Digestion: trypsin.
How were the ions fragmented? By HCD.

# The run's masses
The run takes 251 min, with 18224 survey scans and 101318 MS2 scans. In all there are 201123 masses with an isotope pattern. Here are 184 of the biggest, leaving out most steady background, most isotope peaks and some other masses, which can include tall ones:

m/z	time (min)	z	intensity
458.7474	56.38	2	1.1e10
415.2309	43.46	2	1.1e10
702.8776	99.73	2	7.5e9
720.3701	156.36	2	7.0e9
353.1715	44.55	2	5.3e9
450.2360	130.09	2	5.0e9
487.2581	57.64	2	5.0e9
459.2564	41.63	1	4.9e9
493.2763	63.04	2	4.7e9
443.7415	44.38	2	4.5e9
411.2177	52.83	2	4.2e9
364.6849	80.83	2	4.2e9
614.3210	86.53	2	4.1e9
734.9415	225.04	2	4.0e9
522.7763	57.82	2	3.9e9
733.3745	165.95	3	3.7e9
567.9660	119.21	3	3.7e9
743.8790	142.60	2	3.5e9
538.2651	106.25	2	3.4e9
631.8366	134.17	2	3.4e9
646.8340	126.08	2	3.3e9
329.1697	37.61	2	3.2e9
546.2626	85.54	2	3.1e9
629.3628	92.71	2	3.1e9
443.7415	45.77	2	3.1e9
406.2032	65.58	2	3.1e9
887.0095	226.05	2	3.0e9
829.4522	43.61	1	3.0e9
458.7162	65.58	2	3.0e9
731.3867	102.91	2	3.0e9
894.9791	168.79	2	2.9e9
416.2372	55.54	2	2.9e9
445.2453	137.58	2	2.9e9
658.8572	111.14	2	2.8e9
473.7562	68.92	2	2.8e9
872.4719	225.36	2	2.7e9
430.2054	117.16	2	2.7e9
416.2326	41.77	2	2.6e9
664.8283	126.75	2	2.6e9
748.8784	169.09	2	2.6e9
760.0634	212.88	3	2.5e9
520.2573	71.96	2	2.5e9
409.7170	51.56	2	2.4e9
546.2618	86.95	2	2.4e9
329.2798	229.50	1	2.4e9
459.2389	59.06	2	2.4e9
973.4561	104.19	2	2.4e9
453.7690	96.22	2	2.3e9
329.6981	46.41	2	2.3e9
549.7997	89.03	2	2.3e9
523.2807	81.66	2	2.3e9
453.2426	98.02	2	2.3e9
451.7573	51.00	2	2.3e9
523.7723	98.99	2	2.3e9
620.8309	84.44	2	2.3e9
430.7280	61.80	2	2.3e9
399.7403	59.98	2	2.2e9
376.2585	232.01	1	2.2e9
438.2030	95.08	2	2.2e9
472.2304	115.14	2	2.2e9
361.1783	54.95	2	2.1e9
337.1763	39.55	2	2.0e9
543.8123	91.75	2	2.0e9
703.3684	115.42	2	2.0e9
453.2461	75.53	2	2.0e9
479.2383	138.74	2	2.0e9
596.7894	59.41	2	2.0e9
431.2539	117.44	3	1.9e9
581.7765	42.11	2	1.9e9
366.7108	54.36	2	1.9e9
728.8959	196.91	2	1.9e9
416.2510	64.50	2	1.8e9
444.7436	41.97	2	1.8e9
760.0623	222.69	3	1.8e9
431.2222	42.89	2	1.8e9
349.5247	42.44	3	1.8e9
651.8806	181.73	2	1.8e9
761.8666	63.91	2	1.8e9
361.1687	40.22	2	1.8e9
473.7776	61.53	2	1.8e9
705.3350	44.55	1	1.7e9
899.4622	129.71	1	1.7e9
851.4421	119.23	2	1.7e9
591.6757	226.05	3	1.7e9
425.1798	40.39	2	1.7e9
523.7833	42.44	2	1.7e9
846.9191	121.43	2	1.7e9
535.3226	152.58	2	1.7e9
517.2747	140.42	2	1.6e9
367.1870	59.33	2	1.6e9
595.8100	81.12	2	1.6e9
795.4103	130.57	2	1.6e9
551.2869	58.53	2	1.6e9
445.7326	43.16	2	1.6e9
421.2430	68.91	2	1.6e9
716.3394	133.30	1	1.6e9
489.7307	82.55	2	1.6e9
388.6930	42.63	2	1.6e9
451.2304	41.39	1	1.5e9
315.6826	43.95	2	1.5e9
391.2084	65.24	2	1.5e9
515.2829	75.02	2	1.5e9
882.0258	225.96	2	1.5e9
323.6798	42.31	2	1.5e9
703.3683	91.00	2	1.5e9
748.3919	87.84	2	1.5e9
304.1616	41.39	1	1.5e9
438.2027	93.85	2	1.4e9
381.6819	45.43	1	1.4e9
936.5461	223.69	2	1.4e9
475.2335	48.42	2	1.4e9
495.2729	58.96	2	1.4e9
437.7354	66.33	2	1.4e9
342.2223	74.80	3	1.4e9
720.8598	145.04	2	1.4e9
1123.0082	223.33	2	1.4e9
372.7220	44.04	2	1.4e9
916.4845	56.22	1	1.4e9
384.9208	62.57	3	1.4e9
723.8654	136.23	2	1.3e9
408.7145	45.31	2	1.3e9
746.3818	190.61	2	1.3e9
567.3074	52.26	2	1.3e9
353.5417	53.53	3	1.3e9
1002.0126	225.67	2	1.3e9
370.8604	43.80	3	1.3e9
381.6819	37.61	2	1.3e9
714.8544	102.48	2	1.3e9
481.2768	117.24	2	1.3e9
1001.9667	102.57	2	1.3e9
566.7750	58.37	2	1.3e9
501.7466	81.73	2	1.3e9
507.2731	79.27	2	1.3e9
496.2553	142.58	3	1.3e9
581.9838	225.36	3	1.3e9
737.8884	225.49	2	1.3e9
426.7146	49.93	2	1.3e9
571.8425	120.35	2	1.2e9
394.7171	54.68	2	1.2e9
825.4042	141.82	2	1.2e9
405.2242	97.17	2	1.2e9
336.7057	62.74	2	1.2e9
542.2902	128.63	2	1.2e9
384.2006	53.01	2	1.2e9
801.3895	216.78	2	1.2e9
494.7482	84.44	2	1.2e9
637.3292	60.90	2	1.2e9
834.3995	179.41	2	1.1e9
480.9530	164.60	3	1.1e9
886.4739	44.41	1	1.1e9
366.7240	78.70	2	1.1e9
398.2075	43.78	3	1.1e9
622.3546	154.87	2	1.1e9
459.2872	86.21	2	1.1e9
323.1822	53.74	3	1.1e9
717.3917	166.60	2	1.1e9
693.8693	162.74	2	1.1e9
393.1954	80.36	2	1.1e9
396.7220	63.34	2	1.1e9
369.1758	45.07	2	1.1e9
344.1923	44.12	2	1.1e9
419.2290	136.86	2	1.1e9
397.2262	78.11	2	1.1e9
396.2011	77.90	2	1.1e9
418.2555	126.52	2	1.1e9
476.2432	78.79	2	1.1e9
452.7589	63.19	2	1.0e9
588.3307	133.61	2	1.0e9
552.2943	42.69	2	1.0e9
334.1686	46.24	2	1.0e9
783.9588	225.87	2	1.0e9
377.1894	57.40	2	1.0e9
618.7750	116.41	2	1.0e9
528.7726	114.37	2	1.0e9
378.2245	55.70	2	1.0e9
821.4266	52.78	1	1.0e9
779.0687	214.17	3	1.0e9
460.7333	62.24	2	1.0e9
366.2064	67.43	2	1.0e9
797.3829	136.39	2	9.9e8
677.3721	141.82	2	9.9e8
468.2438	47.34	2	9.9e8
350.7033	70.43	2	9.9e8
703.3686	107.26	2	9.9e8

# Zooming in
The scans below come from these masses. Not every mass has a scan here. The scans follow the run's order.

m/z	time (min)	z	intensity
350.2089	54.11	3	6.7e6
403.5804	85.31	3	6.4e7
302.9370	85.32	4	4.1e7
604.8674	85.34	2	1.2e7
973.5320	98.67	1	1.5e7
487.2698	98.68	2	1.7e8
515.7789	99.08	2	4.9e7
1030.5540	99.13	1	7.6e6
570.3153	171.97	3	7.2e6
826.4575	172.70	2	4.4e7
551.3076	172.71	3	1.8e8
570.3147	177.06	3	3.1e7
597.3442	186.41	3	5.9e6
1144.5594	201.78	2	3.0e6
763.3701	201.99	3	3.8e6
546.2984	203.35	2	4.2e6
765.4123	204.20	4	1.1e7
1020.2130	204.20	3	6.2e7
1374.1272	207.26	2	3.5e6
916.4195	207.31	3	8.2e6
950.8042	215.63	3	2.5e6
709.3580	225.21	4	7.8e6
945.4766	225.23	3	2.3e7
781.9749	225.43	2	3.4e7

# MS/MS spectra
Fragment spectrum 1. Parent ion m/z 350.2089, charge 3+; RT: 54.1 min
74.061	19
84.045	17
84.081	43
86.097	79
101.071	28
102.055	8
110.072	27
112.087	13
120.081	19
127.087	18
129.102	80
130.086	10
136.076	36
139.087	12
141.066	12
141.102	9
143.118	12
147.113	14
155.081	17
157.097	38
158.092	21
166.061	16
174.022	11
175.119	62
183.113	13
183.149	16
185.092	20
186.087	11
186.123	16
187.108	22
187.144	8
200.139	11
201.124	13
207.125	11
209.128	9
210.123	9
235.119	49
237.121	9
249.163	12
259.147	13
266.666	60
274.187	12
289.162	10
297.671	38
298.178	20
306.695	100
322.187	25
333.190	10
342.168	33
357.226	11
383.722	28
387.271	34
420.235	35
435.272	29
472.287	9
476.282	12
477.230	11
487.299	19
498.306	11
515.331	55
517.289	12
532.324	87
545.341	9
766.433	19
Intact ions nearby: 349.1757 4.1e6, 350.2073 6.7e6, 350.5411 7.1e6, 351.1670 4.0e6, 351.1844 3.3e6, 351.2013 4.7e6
Peak assignments: 84.081 imm K-NH3, 86.097 imm L/I, 110.072 imm H, 112.087 imm R-NH3, 120.081 imm F, 127.087 a_2, 155.081 b_2, 158.092 y_1-NH3, 175.119 y_1, 259.147 b_5^2, 266.666 y_4^2, 322.187 y_2, 383.722 y_6^2, 420.235 internal GKPH, 435.272 y_3, 476.282 y_8^2, 517.289 b_5, 532.324 y_4, 766.433 y_6
Proposed peptides:
1. PGKPHPLFR (prob. 0.90)

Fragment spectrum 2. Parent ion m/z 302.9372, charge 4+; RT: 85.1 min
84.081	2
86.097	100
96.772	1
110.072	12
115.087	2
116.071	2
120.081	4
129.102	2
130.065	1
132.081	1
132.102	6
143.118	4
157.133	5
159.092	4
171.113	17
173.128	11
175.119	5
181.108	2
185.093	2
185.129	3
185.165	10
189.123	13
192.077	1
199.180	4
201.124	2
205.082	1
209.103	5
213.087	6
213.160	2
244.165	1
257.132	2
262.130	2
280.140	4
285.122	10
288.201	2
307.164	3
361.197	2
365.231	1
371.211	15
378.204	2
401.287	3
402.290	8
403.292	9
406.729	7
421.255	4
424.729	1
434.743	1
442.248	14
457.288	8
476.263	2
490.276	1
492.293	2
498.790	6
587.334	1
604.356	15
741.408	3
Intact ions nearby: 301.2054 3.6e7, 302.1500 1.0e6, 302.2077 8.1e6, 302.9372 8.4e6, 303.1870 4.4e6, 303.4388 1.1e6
Peak assignments: 84.081 imm K-NH3, 86.097 imm L/I, 110.072 imm H, 120.081 imm F, 129.102 y_1-H2O, 157.133 internal LA-CO, 181.108 internal AH-CO, 185.129 internal LA, 185.165 a_2, 209.103 internal AH, 213.160 b_2, 244.165 y_2, 280.140 internal AAH, 361.197 internal FGR, 371.211 y_6^2, 406.729 y_7^2, 442.248 y_8^2, 457.288 y_4, 490.276 y_9-NH3^2, 498.790 y_9^2, 587.334 y_5-NH3, 604.356 y_5, 741.408 y_6
Proposed peptides:
1. VLLAAHFGRPK (prob. 0.99)

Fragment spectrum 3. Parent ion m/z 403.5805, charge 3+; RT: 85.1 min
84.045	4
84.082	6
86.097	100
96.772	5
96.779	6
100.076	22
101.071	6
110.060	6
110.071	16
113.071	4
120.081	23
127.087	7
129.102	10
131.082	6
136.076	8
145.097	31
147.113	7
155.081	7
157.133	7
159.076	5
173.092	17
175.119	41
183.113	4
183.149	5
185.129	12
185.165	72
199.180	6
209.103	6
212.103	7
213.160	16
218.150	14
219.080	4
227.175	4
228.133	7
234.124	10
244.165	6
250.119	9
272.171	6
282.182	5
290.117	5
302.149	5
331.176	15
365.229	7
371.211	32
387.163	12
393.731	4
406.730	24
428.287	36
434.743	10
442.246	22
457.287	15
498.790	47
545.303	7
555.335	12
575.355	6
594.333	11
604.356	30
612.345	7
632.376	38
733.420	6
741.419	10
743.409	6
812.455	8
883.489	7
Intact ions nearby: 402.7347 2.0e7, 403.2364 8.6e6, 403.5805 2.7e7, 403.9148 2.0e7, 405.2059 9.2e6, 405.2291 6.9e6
Same neutral mass as scan 2, in a different charge state and at about the same time. The peaks in common include that scan's y_2, y_4, y_5, y_6, y_6^2, y_7^2, y_8^2 and y_9^2.
Peak assignments: 84.082 imm K-NH3, 86.097 imm L/I, 110.071 imm H, 120.081 imm F, 129.102 y_1-H2O, 147.113 y_1, 157.133 internal LA-CO, 185.129 internal LA, 185.165 a_2, 199.180 internal LL-CO, 209.103 internal AH, 213.160 b_2, 227.175 internal LL, 244.165 y_2, 371.211 y_6^2, 406.730 y_7^2, 442.246 y_8^2, 457.287 y_4, 498.790 y_9^2, 555.335 y_10^2, 604.356 y_5, 741.419 y_6, 812.455 y_7, 883.489 y_8
Proposed peptides:
1. VLLAAHFGRPK (prob. 0.99)

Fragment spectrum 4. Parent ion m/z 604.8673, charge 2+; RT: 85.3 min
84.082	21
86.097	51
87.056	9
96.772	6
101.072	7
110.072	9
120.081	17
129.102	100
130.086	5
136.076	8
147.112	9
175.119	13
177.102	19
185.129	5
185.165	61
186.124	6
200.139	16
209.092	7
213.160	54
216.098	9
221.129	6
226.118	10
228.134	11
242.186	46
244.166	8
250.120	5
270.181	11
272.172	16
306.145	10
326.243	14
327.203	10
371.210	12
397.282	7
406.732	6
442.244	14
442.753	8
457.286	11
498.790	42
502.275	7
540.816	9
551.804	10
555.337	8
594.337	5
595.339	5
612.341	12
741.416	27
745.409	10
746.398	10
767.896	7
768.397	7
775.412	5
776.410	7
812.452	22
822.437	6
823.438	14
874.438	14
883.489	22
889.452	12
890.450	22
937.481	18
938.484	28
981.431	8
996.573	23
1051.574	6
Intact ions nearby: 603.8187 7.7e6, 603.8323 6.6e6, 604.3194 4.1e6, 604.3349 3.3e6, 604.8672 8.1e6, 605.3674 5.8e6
The same neutral mass as scan 2, at another charge and at about the same time. Shared peaks include that scan's b_2, y_2, y_4, y_6, y_6^2, y_7^2, y_8^2 and y_9^2.
Peak assignments: 84.082 imm K-NH3, 86.097 imm L/I, 110.072 imm H, 120.081 imm F, 129.102 y_1-H2O, 130.086 y_1-NH3, 147.112 y_1, 185.129 internal LA, 185.165 a_2, 213.160 b_2, 244.166 y_2, 326.243 b_3, 371.210 y_6^2, 397.282 b_4, 406.732 y_7^2, 442.244 y_8^2, 457.286 y_4, 498.790 y_9^2, 555.337 y_10^2, 741.416 y_6, 812.452 y_7, 883.489 y_8, 996.573 y_9
Proposed peptides:
1. VLLAAHFGRPK (prob. 0.99)

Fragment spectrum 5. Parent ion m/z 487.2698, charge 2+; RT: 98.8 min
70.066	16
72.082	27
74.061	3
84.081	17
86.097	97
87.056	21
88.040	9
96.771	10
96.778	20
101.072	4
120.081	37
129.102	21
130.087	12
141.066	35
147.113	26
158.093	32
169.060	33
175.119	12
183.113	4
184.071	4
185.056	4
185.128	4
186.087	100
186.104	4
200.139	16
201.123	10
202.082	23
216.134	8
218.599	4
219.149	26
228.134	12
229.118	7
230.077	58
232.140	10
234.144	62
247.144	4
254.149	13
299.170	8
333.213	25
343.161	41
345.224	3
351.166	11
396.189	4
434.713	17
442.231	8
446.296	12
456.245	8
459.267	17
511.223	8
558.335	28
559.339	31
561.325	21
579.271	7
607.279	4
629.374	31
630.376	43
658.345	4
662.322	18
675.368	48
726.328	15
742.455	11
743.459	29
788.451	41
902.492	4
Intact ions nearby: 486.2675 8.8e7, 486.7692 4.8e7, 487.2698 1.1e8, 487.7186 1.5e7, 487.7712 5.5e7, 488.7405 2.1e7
Peak assignments: 72.082 imm V, 84.081 imm K-NH3, 86.097 imm L/I, 87.056 imm N, 88.040 imm D, 129.102 y_1-H2O, 130.087 y_1-NH3, 147.113 y_1, 158.093 a_2, 169.060 b_2-NH3, 186.087 b_2, 200.139 internal NL-CO, 201.123 internal DL-CO, 202.082 internal ND-CO, 216.134 y_2-H2O, 228.134 internal NL, 229.118 internal DL, 230.077 internal ND, 234.144 y_2, 299.170 b_3, 333.213 y_3, 343.161 internal LND, 396.189 b_4-NH3, 442.231 internal NDLV, 446.296 y_4, 456.245 internal LNDL, 561.325 y_5, 658.345 y_6-NH3, 675.368 y_6, 788.451 y_7, 902.492 y_8
Proposed peptides:
1. ANLNDLVSK (prob. 0.99)

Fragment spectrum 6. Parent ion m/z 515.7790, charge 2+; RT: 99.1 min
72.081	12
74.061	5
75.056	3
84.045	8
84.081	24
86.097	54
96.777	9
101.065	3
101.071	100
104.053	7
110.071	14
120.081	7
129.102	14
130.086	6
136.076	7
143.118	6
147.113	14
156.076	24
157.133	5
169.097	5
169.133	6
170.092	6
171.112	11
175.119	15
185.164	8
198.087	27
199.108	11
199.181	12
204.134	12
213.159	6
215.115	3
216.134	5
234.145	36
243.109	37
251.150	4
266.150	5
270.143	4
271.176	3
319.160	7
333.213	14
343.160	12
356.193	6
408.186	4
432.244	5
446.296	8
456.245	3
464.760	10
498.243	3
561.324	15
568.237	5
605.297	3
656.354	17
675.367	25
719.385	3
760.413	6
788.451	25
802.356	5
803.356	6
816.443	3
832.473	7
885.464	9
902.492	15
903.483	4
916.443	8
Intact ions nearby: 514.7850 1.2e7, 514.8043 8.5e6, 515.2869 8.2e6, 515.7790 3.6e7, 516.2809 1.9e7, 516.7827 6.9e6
Against scan 5, the neutral mass is about 57.02 Da heavier. Shared peaks include that scan's y_1, y_2, y_3, y_4, y_5, y_6, y_7 and y_8. Shifted by that mass: that scan's b_2 to 243.109, b_3 to 356.193.
Peak assignments: 72.081 imm V, 84.081 imm K-NH3, 86.097 imm L/I, 101.071 a_1, 129.102 y_1-H2O, 130.086 y_1-NH3, 147.113 y_1, 185.164 internal LV-CO, 213.159 internal LV, 215.115 a_2, 216.134 y_2-H2O, 234.145 y_2, 243.109 b_2, 333.213 y_3, 343.160 internal LND, 356.193 b_3, 446.296 y_4, 456.245 internal LNDL, 561.324 y_5, 568.237 b_5-NH3, 675.367 y_6, 788.451 y_7, 885.464 y_8-NH3, 902.492 y_8
Proposed peptides:
1. (+57.02)-ANLNDLVSK (prob. 0.85)
2. none of these (prob. 0.15)

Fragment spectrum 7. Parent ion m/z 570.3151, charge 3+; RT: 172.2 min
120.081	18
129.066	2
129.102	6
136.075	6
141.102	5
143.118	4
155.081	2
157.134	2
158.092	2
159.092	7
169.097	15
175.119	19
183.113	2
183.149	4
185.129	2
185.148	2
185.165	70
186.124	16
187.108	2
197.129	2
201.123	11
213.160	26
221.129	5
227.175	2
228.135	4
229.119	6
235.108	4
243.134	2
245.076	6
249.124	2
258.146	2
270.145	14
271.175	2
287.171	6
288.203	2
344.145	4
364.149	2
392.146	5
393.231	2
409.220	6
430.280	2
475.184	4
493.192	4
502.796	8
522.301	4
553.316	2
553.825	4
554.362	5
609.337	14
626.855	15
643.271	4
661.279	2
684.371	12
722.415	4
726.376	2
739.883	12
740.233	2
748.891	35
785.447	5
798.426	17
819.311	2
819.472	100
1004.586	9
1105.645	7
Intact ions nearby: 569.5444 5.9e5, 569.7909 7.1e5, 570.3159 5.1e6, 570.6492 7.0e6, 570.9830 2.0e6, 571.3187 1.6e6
Peak assignments: 120.081 imm F, 158.092 y_1-NH3, 175.119 y_1, 183.113 internal LS-H2O, 185.165 a_2, 201.123 internal LS, 213.160 b_2, 221.129 internal FT-CO, 229.119 internal VE, 235.108 internal SF, 245.076 internal ED, 249.124 internal FT, 287.171 internal TK(+57.02), 344.145 internal VED, 364.149 internal DFT, 392.146 internal EDF, 409.220 y_3, 493.192 internal EDFT, 502.796 y_8^2, 522.301 y_4, 553.316 y_9^2, 609.337 y_5, 626.855 y_10^2, 684.371 y_11^2, 722.415 y_6, 739.883 y_12-H2O^2, 748.891 y_12^2, 798.426 y_13^2, 819.472 y_7, 1004.586 y_8, 1105.645 y_9
Proposed peptides:
1. IVEDFTK(+57.02)PLSLSFR (prob. 0.90)

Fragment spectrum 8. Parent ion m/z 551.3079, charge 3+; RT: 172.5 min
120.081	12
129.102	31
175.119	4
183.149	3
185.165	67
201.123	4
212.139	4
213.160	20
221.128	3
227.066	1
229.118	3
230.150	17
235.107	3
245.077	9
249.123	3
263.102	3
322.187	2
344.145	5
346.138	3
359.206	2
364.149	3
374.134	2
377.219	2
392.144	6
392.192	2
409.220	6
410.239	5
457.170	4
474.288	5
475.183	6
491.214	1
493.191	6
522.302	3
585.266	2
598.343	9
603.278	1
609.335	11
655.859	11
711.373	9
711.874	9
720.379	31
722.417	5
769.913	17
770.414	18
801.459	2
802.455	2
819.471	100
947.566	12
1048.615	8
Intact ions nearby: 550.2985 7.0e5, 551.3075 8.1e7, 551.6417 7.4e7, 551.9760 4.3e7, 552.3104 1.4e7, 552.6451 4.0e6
Relative to scan 7, the neutral mass is about 57.02 Da lighter. Shared peaks include scan 7's b_2, y_1, y_3, y_4, y_5, y_6 and y_7. Moved by the same mass, divided by the ion's charge: scan 7's y_8 to 947.566, y_8^2 to 474.288, y_9 to 1048.615, y_10^2 to 598.343, y_11^2 to 655.859.
Peak assignments: 120.081 imm F, 175.119 y_1, 185.165 a_2, 201.123 internal LS, 212.139 internal TK-H2O, 213.160 b_2, 221.128 internal FT-CO, 227.066 internal ED-H2O, 229.118 internal VE, 230.150 internal TK, 235.107 internal SF, 245.077 internal ED, 249.123 internal FT, 263.102 internal DF, 322.187 y_2, 344.145 internal VED, 346.138 internal DFT-H2O, 359.206 internal FTK-H2O, 364.149 internal DFT, 374.134 internal EDF-H2O, 377.219 internal FTK, 392.144 internal EDF, 392.192 y_3-NH3, 409.220 y_3, 410.239 y_7^2, 474.288 y_8^2, 491.214 internal VEDF, 493.191 internal EDFT, 522.302 y_4, 598.343 y_10^2, 609.335 y_5, 655.859 y_11^2, 711.373 y_12-H2O^2, 711.874 y_12-H2O^2 M+1, 720.379 y_12^2, 722.417 y_6, 769.913 y_13^2, 770.414 y_13^2 M+1, 801.459 y_7-H2O, 819.471 y_7, 947.566 y_8, 1048.615 y_9
Proposed peptides:
1. IVEDFTKPLSLSFR (prob. 0.99)

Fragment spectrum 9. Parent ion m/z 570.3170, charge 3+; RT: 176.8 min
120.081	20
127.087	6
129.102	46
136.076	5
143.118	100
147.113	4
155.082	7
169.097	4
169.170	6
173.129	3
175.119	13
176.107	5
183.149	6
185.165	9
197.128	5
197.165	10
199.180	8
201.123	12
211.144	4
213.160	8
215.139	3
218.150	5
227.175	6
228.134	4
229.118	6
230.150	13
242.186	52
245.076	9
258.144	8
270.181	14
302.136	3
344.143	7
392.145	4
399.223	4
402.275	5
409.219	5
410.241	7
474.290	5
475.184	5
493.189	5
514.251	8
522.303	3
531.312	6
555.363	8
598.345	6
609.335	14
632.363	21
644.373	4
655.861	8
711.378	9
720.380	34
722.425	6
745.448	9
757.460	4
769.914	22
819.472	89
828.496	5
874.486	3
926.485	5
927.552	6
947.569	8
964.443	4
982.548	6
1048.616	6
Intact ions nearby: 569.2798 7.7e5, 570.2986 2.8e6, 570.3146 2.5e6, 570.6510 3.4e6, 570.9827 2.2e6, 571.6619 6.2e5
Same precursor as scan 7, but 5 min later. A modification may sit on another residue here, which would move the fragments between the two sites. Recurring here: that scan's y_1, y_3, y_4, y_5, y_6 and y_7.
Peak assignments: 120.081 imm F, 143.118 a_1, 173.129 internal LS-CO, 175.119 y_1, 183.149 internal PL-CO, 201.123 internal LS, 211.144 internal PL, 229.118 internal VE, 230.150 internal TK, 242.186 a_2, 245.076 internal ED, 270.181 b_2, 344.143 internal VED, 392.145 internal EDF, 399.223 b_3, 409.219 y_3, 410.241 y_7^2, 474.290 y_8^2, 514.251 b_4, 522.303 y_4, 598.345 y_10^2, 609.335 y_5, 655.861 y_11^2, 711.378 y_12-H2O^2, 720.380 y_12^2, 722.425 y_6, 769.914 y_13^2, 819.472 y_7, 947.569 y_8, 1048.616 y_9
Proposed peptides:
1. (+57.02)-IVEDFTKPLSLSFR (prob. 0.85)
2. none of these (prob. 0.15)

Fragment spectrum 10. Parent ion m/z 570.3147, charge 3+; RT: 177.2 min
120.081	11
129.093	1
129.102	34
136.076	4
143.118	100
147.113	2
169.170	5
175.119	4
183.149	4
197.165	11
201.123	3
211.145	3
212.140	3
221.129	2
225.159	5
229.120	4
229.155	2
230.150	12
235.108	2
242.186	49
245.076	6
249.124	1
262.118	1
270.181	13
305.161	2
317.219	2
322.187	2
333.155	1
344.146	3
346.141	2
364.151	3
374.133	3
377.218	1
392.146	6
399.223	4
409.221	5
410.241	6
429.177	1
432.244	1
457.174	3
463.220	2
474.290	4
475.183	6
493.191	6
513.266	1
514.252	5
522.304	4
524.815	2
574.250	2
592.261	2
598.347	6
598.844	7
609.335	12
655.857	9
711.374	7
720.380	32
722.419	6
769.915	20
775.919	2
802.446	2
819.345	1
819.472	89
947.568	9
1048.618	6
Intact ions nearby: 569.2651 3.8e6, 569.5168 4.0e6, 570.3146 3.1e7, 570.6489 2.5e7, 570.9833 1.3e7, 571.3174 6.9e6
Same precursor as scan 7, but 5 min later. A modification may sit on another residue here, which would move the fragments between the two sites. Shared peaks include that scan's y_1, y_3, y_4, y_5, y_6 and y_7.
Peak assignments: 120.081 imm F, 143.118 a_1, 175.119 y_1, 183.149 internal PL-CO, 201.123 internal LS, 211.145 internal PL, 212.140 internal TK-H2O, 221.129 internal FT-CO, 229.120 internal VE, 230.150 internal TK, 235.108 internal SF, 242.186 a_2, 245.076 internal ED, 249.124 internal FT, 270.181 b_2, 305.161 y_2-NH3, 322.187 y_2, 344.146 internal VED, 346.141 internal DFT-H2O, 364.151 internal DFT, 374.133 internal EDF-H2O, 377.218 internal FTK, 392.146 internal EDF, 399.223 b_3, 409.221 y_3, 410.241 y_7^2, 474.290 y_8^2, 493.191 internal EDFT, 514.252 b_4, 522.304 y_4, 524.815 y_9^2, 598.347 y_10^2, 598.844 y_10^2 M+1, 609.335 y_5, 655.857 y_11^2, 711.374 y_12-H2O^2, 720.380 y_12^2, 722.419 y_6, 769.915 y_13^2, 802.446 y_7-NH3, 819.472 y_7, 947.568 y_8, 1048.618 y_9
Proposed peptides:
1. (+57.02)-IVEDFTKPLSLSFR (prob. 0.85)
2. none of these (prob. 0.15)

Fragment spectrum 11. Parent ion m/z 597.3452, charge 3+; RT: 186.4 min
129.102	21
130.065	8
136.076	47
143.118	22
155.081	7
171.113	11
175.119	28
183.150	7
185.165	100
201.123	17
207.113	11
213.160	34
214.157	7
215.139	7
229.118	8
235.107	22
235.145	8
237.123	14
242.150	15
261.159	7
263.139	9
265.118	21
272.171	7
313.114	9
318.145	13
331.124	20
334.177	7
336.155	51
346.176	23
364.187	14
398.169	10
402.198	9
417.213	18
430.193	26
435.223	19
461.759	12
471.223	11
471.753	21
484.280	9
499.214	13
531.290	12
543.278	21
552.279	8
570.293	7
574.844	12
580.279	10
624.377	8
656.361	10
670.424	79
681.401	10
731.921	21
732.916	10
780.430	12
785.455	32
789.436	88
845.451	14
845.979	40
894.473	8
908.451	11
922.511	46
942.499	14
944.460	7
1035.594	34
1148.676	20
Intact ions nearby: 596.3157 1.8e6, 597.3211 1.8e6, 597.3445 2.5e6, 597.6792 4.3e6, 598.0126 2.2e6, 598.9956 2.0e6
Peak assignments: no assignments
Proposed peptides: no reliable match

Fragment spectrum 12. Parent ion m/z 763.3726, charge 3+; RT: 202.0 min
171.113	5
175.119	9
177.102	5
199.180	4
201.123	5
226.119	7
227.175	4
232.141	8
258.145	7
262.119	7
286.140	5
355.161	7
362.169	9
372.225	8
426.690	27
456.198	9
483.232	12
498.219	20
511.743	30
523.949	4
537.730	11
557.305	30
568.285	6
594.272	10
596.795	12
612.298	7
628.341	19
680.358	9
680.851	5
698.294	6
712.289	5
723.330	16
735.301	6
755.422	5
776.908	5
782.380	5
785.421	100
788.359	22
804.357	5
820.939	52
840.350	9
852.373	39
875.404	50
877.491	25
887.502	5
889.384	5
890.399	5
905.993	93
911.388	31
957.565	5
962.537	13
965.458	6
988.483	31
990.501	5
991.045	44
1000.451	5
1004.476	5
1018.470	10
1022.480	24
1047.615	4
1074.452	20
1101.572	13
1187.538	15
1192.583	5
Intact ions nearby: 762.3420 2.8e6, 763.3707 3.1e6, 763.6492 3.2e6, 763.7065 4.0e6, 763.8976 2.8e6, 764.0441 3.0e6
Peak assignments: 175.119 y_1, 177.102 a_1, 232.141 y_2, 262.119 b_2, 286.140 internal VEG, 557.305 y_5, 628.341 y_6, 680.358 y_12-H2O^2, 680.851 y_12-NH3^2, 712.289 b_6, 840.350 b_7, 875.404 y_8, 911.388 b_8, 988.483 y_9, 1074.452 b_9, 1101.572 y_10, 1187.538 b_10
Proposed peptides:
1. (+57.02)-FGYTGEQAYLLLSC(+57.02)APVEGR (prob. 0.45)
2. none of these (prob. 0.55)

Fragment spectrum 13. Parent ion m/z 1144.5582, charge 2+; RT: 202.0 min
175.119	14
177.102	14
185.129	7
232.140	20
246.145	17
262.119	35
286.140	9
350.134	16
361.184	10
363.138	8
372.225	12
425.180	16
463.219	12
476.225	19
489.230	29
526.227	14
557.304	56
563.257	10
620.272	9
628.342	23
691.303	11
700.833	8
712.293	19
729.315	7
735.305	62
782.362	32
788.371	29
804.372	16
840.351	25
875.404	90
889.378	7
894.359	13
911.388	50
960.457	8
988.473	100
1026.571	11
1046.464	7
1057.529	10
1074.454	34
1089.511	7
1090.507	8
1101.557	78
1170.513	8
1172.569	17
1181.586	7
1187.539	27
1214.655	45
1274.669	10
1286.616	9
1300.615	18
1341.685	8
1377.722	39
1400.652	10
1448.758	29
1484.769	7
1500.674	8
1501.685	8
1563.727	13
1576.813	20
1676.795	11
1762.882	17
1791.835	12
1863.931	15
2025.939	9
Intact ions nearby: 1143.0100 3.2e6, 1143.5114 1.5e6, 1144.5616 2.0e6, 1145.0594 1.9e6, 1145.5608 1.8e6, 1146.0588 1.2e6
Peak assignments: 175.119 y_1, 177.102 a_1, 232.140 y_2, 262.119 b_2, 286.140 internal VEG, 361.184 y_3, 425.180 b_3, 526.227 b_4, 557.304 y_5, 628.342 y_6, 712.293 b_6, 788.371 y_7, 840.351 b_7, 875.404 y_8, 894.359 b_8-NH3, 911.388 b_8, 1046.464 a_9, 1074.454 b_9, 1170.513 b_10-NH3, 1187.539 b_10, 1214.655 y_11, 1300.615 b_11, 1377.722 y_12, 1448.758 y_13, 1576.813 y_14, 1762.882 y_16, 1863.931 y_17
Proposed peptides:
1. (+57.02)-FGYTGEQAYLLLSC(+57.02)APVEGR (prob. 0.65)
2. none of these (prob. 0.35)

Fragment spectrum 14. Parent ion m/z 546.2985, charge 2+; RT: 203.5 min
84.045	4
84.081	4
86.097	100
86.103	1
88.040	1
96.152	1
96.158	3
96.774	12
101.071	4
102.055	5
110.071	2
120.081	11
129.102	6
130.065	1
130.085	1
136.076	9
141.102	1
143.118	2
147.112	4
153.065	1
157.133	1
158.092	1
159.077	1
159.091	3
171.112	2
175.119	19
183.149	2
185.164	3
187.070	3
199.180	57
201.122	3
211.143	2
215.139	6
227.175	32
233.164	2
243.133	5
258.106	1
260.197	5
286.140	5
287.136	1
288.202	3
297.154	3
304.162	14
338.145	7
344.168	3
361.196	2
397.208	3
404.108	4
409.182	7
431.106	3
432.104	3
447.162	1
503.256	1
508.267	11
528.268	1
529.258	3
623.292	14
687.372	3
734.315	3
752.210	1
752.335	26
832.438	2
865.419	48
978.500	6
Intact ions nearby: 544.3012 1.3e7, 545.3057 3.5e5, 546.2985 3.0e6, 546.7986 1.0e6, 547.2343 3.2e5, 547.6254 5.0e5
Peak assignments: 84.045 imm E-H2O, 86.097 imm L/I, 88.040 imm D, 102.055 imm E, 120.081 imm F, 158.092 y_1-NH3, 159.091 imm W, 175.119 y_1, 199.180 a_2, 215.139 internal IE-CO, 227.175 b_2, 243.133 internal IE, 344.168 y_2-NH3, 361.196 y_2, 508.267 y_3, 623.292 y_4, 752.335 y_5, 865.419 y_6, 978.500 y_7
Proposed peptides:
1. LLIEDFWR (prob. 0.99)

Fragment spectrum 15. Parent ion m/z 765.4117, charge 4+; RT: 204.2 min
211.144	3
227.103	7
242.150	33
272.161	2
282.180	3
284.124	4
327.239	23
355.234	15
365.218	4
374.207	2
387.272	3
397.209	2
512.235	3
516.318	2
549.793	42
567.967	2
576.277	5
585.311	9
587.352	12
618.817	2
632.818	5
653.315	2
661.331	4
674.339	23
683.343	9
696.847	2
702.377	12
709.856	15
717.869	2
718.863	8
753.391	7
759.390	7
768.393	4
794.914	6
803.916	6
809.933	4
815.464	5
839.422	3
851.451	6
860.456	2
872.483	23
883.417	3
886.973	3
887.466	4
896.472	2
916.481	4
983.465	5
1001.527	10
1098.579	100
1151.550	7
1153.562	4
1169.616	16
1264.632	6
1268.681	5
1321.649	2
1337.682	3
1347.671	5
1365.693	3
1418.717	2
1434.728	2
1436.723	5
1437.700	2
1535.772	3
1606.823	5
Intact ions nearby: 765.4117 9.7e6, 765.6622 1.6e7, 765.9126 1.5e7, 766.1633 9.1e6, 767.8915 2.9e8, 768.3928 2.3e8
Peak assignments: 211.144 internal LP, 227.103 internal PE, 242.150 b_3, 272.161 internal TAV, 282.180 internal PAI, 284.124 internal PEG, 327.239 a_4, 355.234 b_4, 374.207 internal PLY, 387.272 y_3, 397.209 internal VAPE, 512.235 internal PEGLD, 516.318 y_4, 549.793 y_10^2, 585.311 y_11^2, 587.352 y_5, 702.377 y_6, 717.869 b_15^2, 753.391 b_16^2, 809.933 b_17^2, 815.464 y_7, 851.451 b_18-H2O^2, 860.456 b_18^2, 872.483 y_8, 886.973 b_19-H2O^2, 887.466 b_19-H2O^2 M+1, 896.472 y_18-NH3^2, 1001.527 y_9, 1098.579 y_10, 1169.616 y_11, 1268.681 y_12, 1337.682 b_14, 1434.728 b_15
Proposed peptides:
1. AIGLPLYAAEGHGSPAITAVAPEGLDAEVLR (prob. 0.99)

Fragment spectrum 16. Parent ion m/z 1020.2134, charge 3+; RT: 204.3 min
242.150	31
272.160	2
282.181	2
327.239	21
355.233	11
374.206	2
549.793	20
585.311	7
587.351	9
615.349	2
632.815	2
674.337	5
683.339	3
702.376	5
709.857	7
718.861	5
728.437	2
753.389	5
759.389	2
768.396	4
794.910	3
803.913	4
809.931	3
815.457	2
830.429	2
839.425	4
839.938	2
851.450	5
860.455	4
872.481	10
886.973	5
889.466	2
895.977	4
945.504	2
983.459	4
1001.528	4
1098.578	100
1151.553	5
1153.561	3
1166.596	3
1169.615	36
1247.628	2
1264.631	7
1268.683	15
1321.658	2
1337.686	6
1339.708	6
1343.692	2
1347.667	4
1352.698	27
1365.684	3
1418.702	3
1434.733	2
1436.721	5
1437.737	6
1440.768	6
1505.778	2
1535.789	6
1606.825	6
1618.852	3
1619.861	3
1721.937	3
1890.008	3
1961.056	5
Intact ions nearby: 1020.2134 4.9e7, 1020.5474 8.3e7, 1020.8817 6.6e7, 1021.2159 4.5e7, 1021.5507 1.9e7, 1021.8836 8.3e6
Same neutral mass as scan 15, in a different charge state and at about the same time. The peaks in common include scan 15's y_7, y_8, y_9, y_10, y_10^2, y_11, y_11^2 and y_12.
Peak assignments: 242.150 b_3, 272.160 internal TAV, 282.181 internal PAI, 327.239 a_4, 355.233 b_4, 374.206 internal PLY, 549.793 y_10^2, 585.311 y_11^2, 587.351 y_5, 702.376 y_6, 728.437 b_7, 753.389 b_16^2, 809.931 b_17^2, 815.457 y_7, 851.450 b_18-H2O^2, 860.455 b_18^2, 872.481 y_8, 886.973 b_19-H2O^2, 895.977 b_19^2, 945.504 b_20^2, 1001.528 y_9, 1098.578 y_10, 1169.615 y_11, 1247.628 y_25^2, 1268.683 y_12, 1337.686 b_14, 1339.708 y_13, 1343.692 y_27-H2O^2, 1352.698 y_27^2, 1434.733 b_15, 1437.737 y_29^2, 1440.768 y_14, 1505.778 b_16, 1618.852 b_17, 1619.861 b_17 M+1, 1721.937 y_17, 1890.008 b_20, 1961.056 b_21
Proposed peptides:
1. AIGLPLYAAEGHGSPAITAVAPEGLDAEVLR (prob. 0.99)

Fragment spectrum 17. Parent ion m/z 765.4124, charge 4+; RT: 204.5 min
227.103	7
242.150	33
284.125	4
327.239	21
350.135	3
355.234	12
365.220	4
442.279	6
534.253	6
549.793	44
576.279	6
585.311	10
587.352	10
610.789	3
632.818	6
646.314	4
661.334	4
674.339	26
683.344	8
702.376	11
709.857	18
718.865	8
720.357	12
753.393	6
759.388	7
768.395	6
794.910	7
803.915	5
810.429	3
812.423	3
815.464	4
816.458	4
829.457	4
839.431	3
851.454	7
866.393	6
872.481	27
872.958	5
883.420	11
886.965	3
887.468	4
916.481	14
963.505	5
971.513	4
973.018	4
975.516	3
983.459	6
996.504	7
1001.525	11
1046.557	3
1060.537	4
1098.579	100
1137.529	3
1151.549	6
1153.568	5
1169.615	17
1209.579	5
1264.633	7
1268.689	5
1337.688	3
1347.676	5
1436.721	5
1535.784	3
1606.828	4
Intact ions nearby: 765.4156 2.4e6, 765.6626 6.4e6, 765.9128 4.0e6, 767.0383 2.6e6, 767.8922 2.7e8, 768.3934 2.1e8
The same neutral mass as scan 16, at another charge and at about the same time. Recurring here: scan 16's y_7, y_8, y_9, y_10, y_10^2, y_11, y_11^2 and y_12.
Peak assignments: 227.103 internal PE, 242.150 b_3, 284.125 internal PEG, 327.239 a_4, 355.234 b_4, 549.793 y_10^2, 585.311 y_11^2, 587.352 y_5, 702.376 y_6, 753.393 b_16^2, 815.464 y_7, 851.454 b_18-H2O^2, 872.481 y_8, 886.965 b_19-H2O^2, 887.468 b_19-H2O^2 M+1, 1001.525 y_9, 1098.579 y_10, 1169.615 y_11, 1268.689 y_12, 1337.688 b_14
Proposed peptides:
1. AIGLPLYAAEGHGSPAITAVAPEGLDAEVLR (prob. 0.90)

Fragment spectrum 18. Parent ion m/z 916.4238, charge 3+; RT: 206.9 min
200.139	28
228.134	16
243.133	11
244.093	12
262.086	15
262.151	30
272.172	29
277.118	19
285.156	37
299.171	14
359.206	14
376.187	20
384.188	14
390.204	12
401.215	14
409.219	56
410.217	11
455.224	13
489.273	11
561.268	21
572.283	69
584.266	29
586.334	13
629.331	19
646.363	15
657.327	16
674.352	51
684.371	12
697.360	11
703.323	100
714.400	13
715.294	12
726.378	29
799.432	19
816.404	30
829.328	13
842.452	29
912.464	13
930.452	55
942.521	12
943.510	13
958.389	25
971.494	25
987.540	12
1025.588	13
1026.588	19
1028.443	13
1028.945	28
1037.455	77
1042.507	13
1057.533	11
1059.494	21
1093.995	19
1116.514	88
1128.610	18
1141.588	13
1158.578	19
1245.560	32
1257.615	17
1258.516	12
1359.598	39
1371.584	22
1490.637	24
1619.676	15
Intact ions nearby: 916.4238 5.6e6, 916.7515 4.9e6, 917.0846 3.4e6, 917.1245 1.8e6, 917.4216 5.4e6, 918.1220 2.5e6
Peak assignments: no assignments
Proposed peptides: no confident match

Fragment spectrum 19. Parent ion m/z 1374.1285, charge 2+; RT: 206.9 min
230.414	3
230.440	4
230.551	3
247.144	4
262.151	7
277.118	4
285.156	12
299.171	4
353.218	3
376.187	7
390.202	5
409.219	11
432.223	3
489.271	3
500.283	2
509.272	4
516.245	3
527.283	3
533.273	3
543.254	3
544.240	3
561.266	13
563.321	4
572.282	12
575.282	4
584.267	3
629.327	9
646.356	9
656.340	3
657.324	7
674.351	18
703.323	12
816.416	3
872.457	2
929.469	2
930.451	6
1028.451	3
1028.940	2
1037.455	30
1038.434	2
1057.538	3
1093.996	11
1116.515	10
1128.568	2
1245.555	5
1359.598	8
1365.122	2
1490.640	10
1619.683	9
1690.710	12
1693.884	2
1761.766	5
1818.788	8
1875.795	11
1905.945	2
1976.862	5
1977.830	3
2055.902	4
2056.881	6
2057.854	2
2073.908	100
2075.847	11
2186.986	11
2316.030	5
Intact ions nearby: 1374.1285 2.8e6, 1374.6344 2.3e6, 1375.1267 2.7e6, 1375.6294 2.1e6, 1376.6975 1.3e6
Peak assignments: no assignments
Proposed peptides: not identified

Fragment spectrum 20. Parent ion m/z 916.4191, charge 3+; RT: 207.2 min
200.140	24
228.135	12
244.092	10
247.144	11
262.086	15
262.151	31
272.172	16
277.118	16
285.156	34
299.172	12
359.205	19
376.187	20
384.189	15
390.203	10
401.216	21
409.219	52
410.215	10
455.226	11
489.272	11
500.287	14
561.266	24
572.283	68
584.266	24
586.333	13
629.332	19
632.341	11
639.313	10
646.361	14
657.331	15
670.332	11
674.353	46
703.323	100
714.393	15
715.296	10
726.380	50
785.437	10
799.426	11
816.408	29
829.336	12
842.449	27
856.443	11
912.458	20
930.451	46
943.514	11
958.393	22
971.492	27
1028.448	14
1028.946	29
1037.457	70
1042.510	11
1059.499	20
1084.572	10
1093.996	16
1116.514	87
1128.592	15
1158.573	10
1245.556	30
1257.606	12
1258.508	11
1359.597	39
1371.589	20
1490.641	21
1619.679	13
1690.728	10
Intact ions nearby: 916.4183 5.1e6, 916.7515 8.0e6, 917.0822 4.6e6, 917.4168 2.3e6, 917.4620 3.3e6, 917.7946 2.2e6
Peak assignments: no assignments
Proposed peptides: no reliable match

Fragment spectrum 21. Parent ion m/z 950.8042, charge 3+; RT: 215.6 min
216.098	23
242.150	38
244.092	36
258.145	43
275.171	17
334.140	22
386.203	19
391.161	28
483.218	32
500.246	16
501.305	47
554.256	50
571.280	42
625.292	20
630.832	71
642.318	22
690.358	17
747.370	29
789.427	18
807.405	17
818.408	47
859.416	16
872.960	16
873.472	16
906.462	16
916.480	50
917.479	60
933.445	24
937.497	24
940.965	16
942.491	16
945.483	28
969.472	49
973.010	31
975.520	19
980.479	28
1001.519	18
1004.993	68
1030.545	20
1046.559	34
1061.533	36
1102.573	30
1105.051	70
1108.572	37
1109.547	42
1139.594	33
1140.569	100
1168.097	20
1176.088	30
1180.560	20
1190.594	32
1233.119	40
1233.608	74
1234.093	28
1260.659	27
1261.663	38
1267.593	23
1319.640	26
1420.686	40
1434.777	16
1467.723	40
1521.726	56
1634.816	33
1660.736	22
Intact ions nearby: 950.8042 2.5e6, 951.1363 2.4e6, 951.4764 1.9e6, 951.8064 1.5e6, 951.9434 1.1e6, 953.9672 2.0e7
Peak assignments: 242.150 y_4-H2O^2, 258.145 b_3, 386.203 b_4, 483.218 b_5-NH3, 500.246 b_5, 501.305 y_4, 554.256 b_6-NH3, 571.280 b_6, 625.292 b_7-NH3, 642.318 b_7, 747.370 y_6, 818.408 y_7, 917.479 y_8, 940.965 y_16^2, 969.472 y_17^2, 1004.993 y_18^2, 1061.533 y_19^2, 1105.051 y_20^2, 1108.572 y_21-CH4SO^2, 1140.569 y_21^2, 1176.088 y_22^2, 1190.594 y_10, 1233.119 y_23^2, 1319.640 y_11, 1420.686 y_12, 1521.726 y_13, 1634.816 y_14
Proposed peptides:
1. SGLQNAASIAGM(+15.99)VLTTEC(+57.02)IVADMPEKK (prob. 0.99)

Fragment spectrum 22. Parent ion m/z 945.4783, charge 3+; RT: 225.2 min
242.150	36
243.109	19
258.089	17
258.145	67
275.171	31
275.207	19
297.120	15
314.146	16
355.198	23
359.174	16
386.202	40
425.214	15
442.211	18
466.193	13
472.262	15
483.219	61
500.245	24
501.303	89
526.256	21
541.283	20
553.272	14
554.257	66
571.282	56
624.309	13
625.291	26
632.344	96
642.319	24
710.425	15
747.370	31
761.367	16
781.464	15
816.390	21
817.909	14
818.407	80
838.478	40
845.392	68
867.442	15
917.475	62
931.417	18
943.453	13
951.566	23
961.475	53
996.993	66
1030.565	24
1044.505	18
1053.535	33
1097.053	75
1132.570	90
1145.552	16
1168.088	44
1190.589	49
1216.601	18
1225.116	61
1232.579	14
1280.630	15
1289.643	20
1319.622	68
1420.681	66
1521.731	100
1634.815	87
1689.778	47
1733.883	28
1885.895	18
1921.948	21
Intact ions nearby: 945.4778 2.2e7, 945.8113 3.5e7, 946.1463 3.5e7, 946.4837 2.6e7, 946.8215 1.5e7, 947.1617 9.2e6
Relative to scan 21, the neutral mass is about 15.98 Da lighter. Shared peaks include scan 21's y_6, y_7, y_8, y_10, y_11, y_12, y_13 and y_14. Shifted by that mass, divided by the ion's charge: that scan's y_17^2 to 961.475, y_18^2 to 996.993, y_19^2 to 1053.535, y_20^2 to 1097.053, y_21^2 to 1132.570.
Peak assignments: 242.150 y_4-H2O^2, 243.109 internal QN, 258.145 b_3, 275.207 y_2, 314.146 internal QNA, 355.198 internal PEK, 359.174 internal AGMV, 386.202 b_4, 483.219 b_5-NH3, 500.245 b_5, 501.303 y_4, 553.272 b_6-H2O, 554.257 b_6-NH3, 571.282 b_6, 624.309 b_7-H2O, 625.291 b_7-NH3, 632.344 y_5, 642.319 b_7, 747.370 y_6, 761.367 y_13^2, 817.909 y_14^2, 818.407 y_7, 867.442 y_15^2, 917.475 y_8, 961.475 y_17^2, 996.993 y_18^2, 1030.565 y_9, 1053.535 y_19^2, 1097.053 y_20^2, 1132.570 y_21^2, 1168.088 y_22^2, 1190.589 y_10, 1216.601 y_23-NH3^2, 1225.116 y_23^2, 1280.630 y_24-NH3^2, 1319.622 y_11, 1420.681 y_12, 1521.731 y_13, 1634.815 y_14, 1733.883 y_15, 1921.948 y_17
Proposed peptides:
1. SGLQNAASIAGMVLTTEC(+57.02)IVADMPEKK (prob. 0.99)

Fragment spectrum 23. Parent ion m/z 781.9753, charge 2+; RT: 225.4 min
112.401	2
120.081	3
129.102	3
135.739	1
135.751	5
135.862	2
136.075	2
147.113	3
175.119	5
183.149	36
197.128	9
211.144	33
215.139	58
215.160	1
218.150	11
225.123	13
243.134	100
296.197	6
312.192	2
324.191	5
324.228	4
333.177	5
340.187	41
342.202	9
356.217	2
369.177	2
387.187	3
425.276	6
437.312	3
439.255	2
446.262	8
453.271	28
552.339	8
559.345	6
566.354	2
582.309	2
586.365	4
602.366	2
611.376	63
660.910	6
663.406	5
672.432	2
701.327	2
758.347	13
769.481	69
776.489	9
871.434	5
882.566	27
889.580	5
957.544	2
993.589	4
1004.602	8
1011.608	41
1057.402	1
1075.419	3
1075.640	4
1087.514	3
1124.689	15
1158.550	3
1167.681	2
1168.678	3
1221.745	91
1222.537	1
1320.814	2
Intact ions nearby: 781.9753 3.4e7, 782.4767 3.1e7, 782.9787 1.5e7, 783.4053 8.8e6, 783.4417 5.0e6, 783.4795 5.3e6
Peak assignments: no assignments
Proposed peptides: not identified

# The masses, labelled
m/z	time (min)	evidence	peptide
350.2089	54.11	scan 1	PGKPHPLFR
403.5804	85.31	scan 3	VLLAAHFGRPK
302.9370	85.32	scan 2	VLLAAHFGRPK
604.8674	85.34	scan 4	VLLAAHFGRPK
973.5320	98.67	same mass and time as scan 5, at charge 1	ANLNDLVSK
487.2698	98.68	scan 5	ANLNDLVSK
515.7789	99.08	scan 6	(+57.02)-ANLNDLVSK
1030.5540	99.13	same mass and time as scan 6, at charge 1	(+57.02)-ANLNDLVSK
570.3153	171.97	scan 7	IVEDFTK(+57.02)PLSLSFR
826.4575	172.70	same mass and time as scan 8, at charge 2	IVEDFTKPLSLSFR
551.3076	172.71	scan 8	IVEDFTKPLSLSFR
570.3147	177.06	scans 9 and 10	(+57.02)-IVEDFTKPLSLSFR
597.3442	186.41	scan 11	no label
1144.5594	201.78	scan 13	(+57.02)-FGYTGEQAYLLLSC(+57.02)APVEGR (uncertain)
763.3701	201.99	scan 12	(+57.02)-FGYTGEQAYLLLSC(+57.02)APVEGR (only a guess)
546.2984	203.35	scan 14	LLIEDFWR
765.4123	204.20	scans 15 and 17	AIGLPLYAAEGHGSPAITAVAPEGLDAEVLR
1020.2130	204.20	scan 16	AIGLPLYAAEGHGSPAITAVAPEGLDAEVLR
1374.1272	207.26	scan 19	no label
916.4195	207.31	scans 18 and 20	no label
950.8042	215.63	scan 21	SGLQNAASIAGM(+15.99)VLTTEC(+57.02)IVADMPEKK
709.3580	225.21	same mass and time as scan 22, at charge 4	SGLQNAASIAGMVLTTEC(+57.02)IVADMPEKK
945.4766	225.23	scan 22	SGLQNAASIAGMVLTTEC(+57.02)IVADMPEKK
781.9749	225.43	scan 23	no label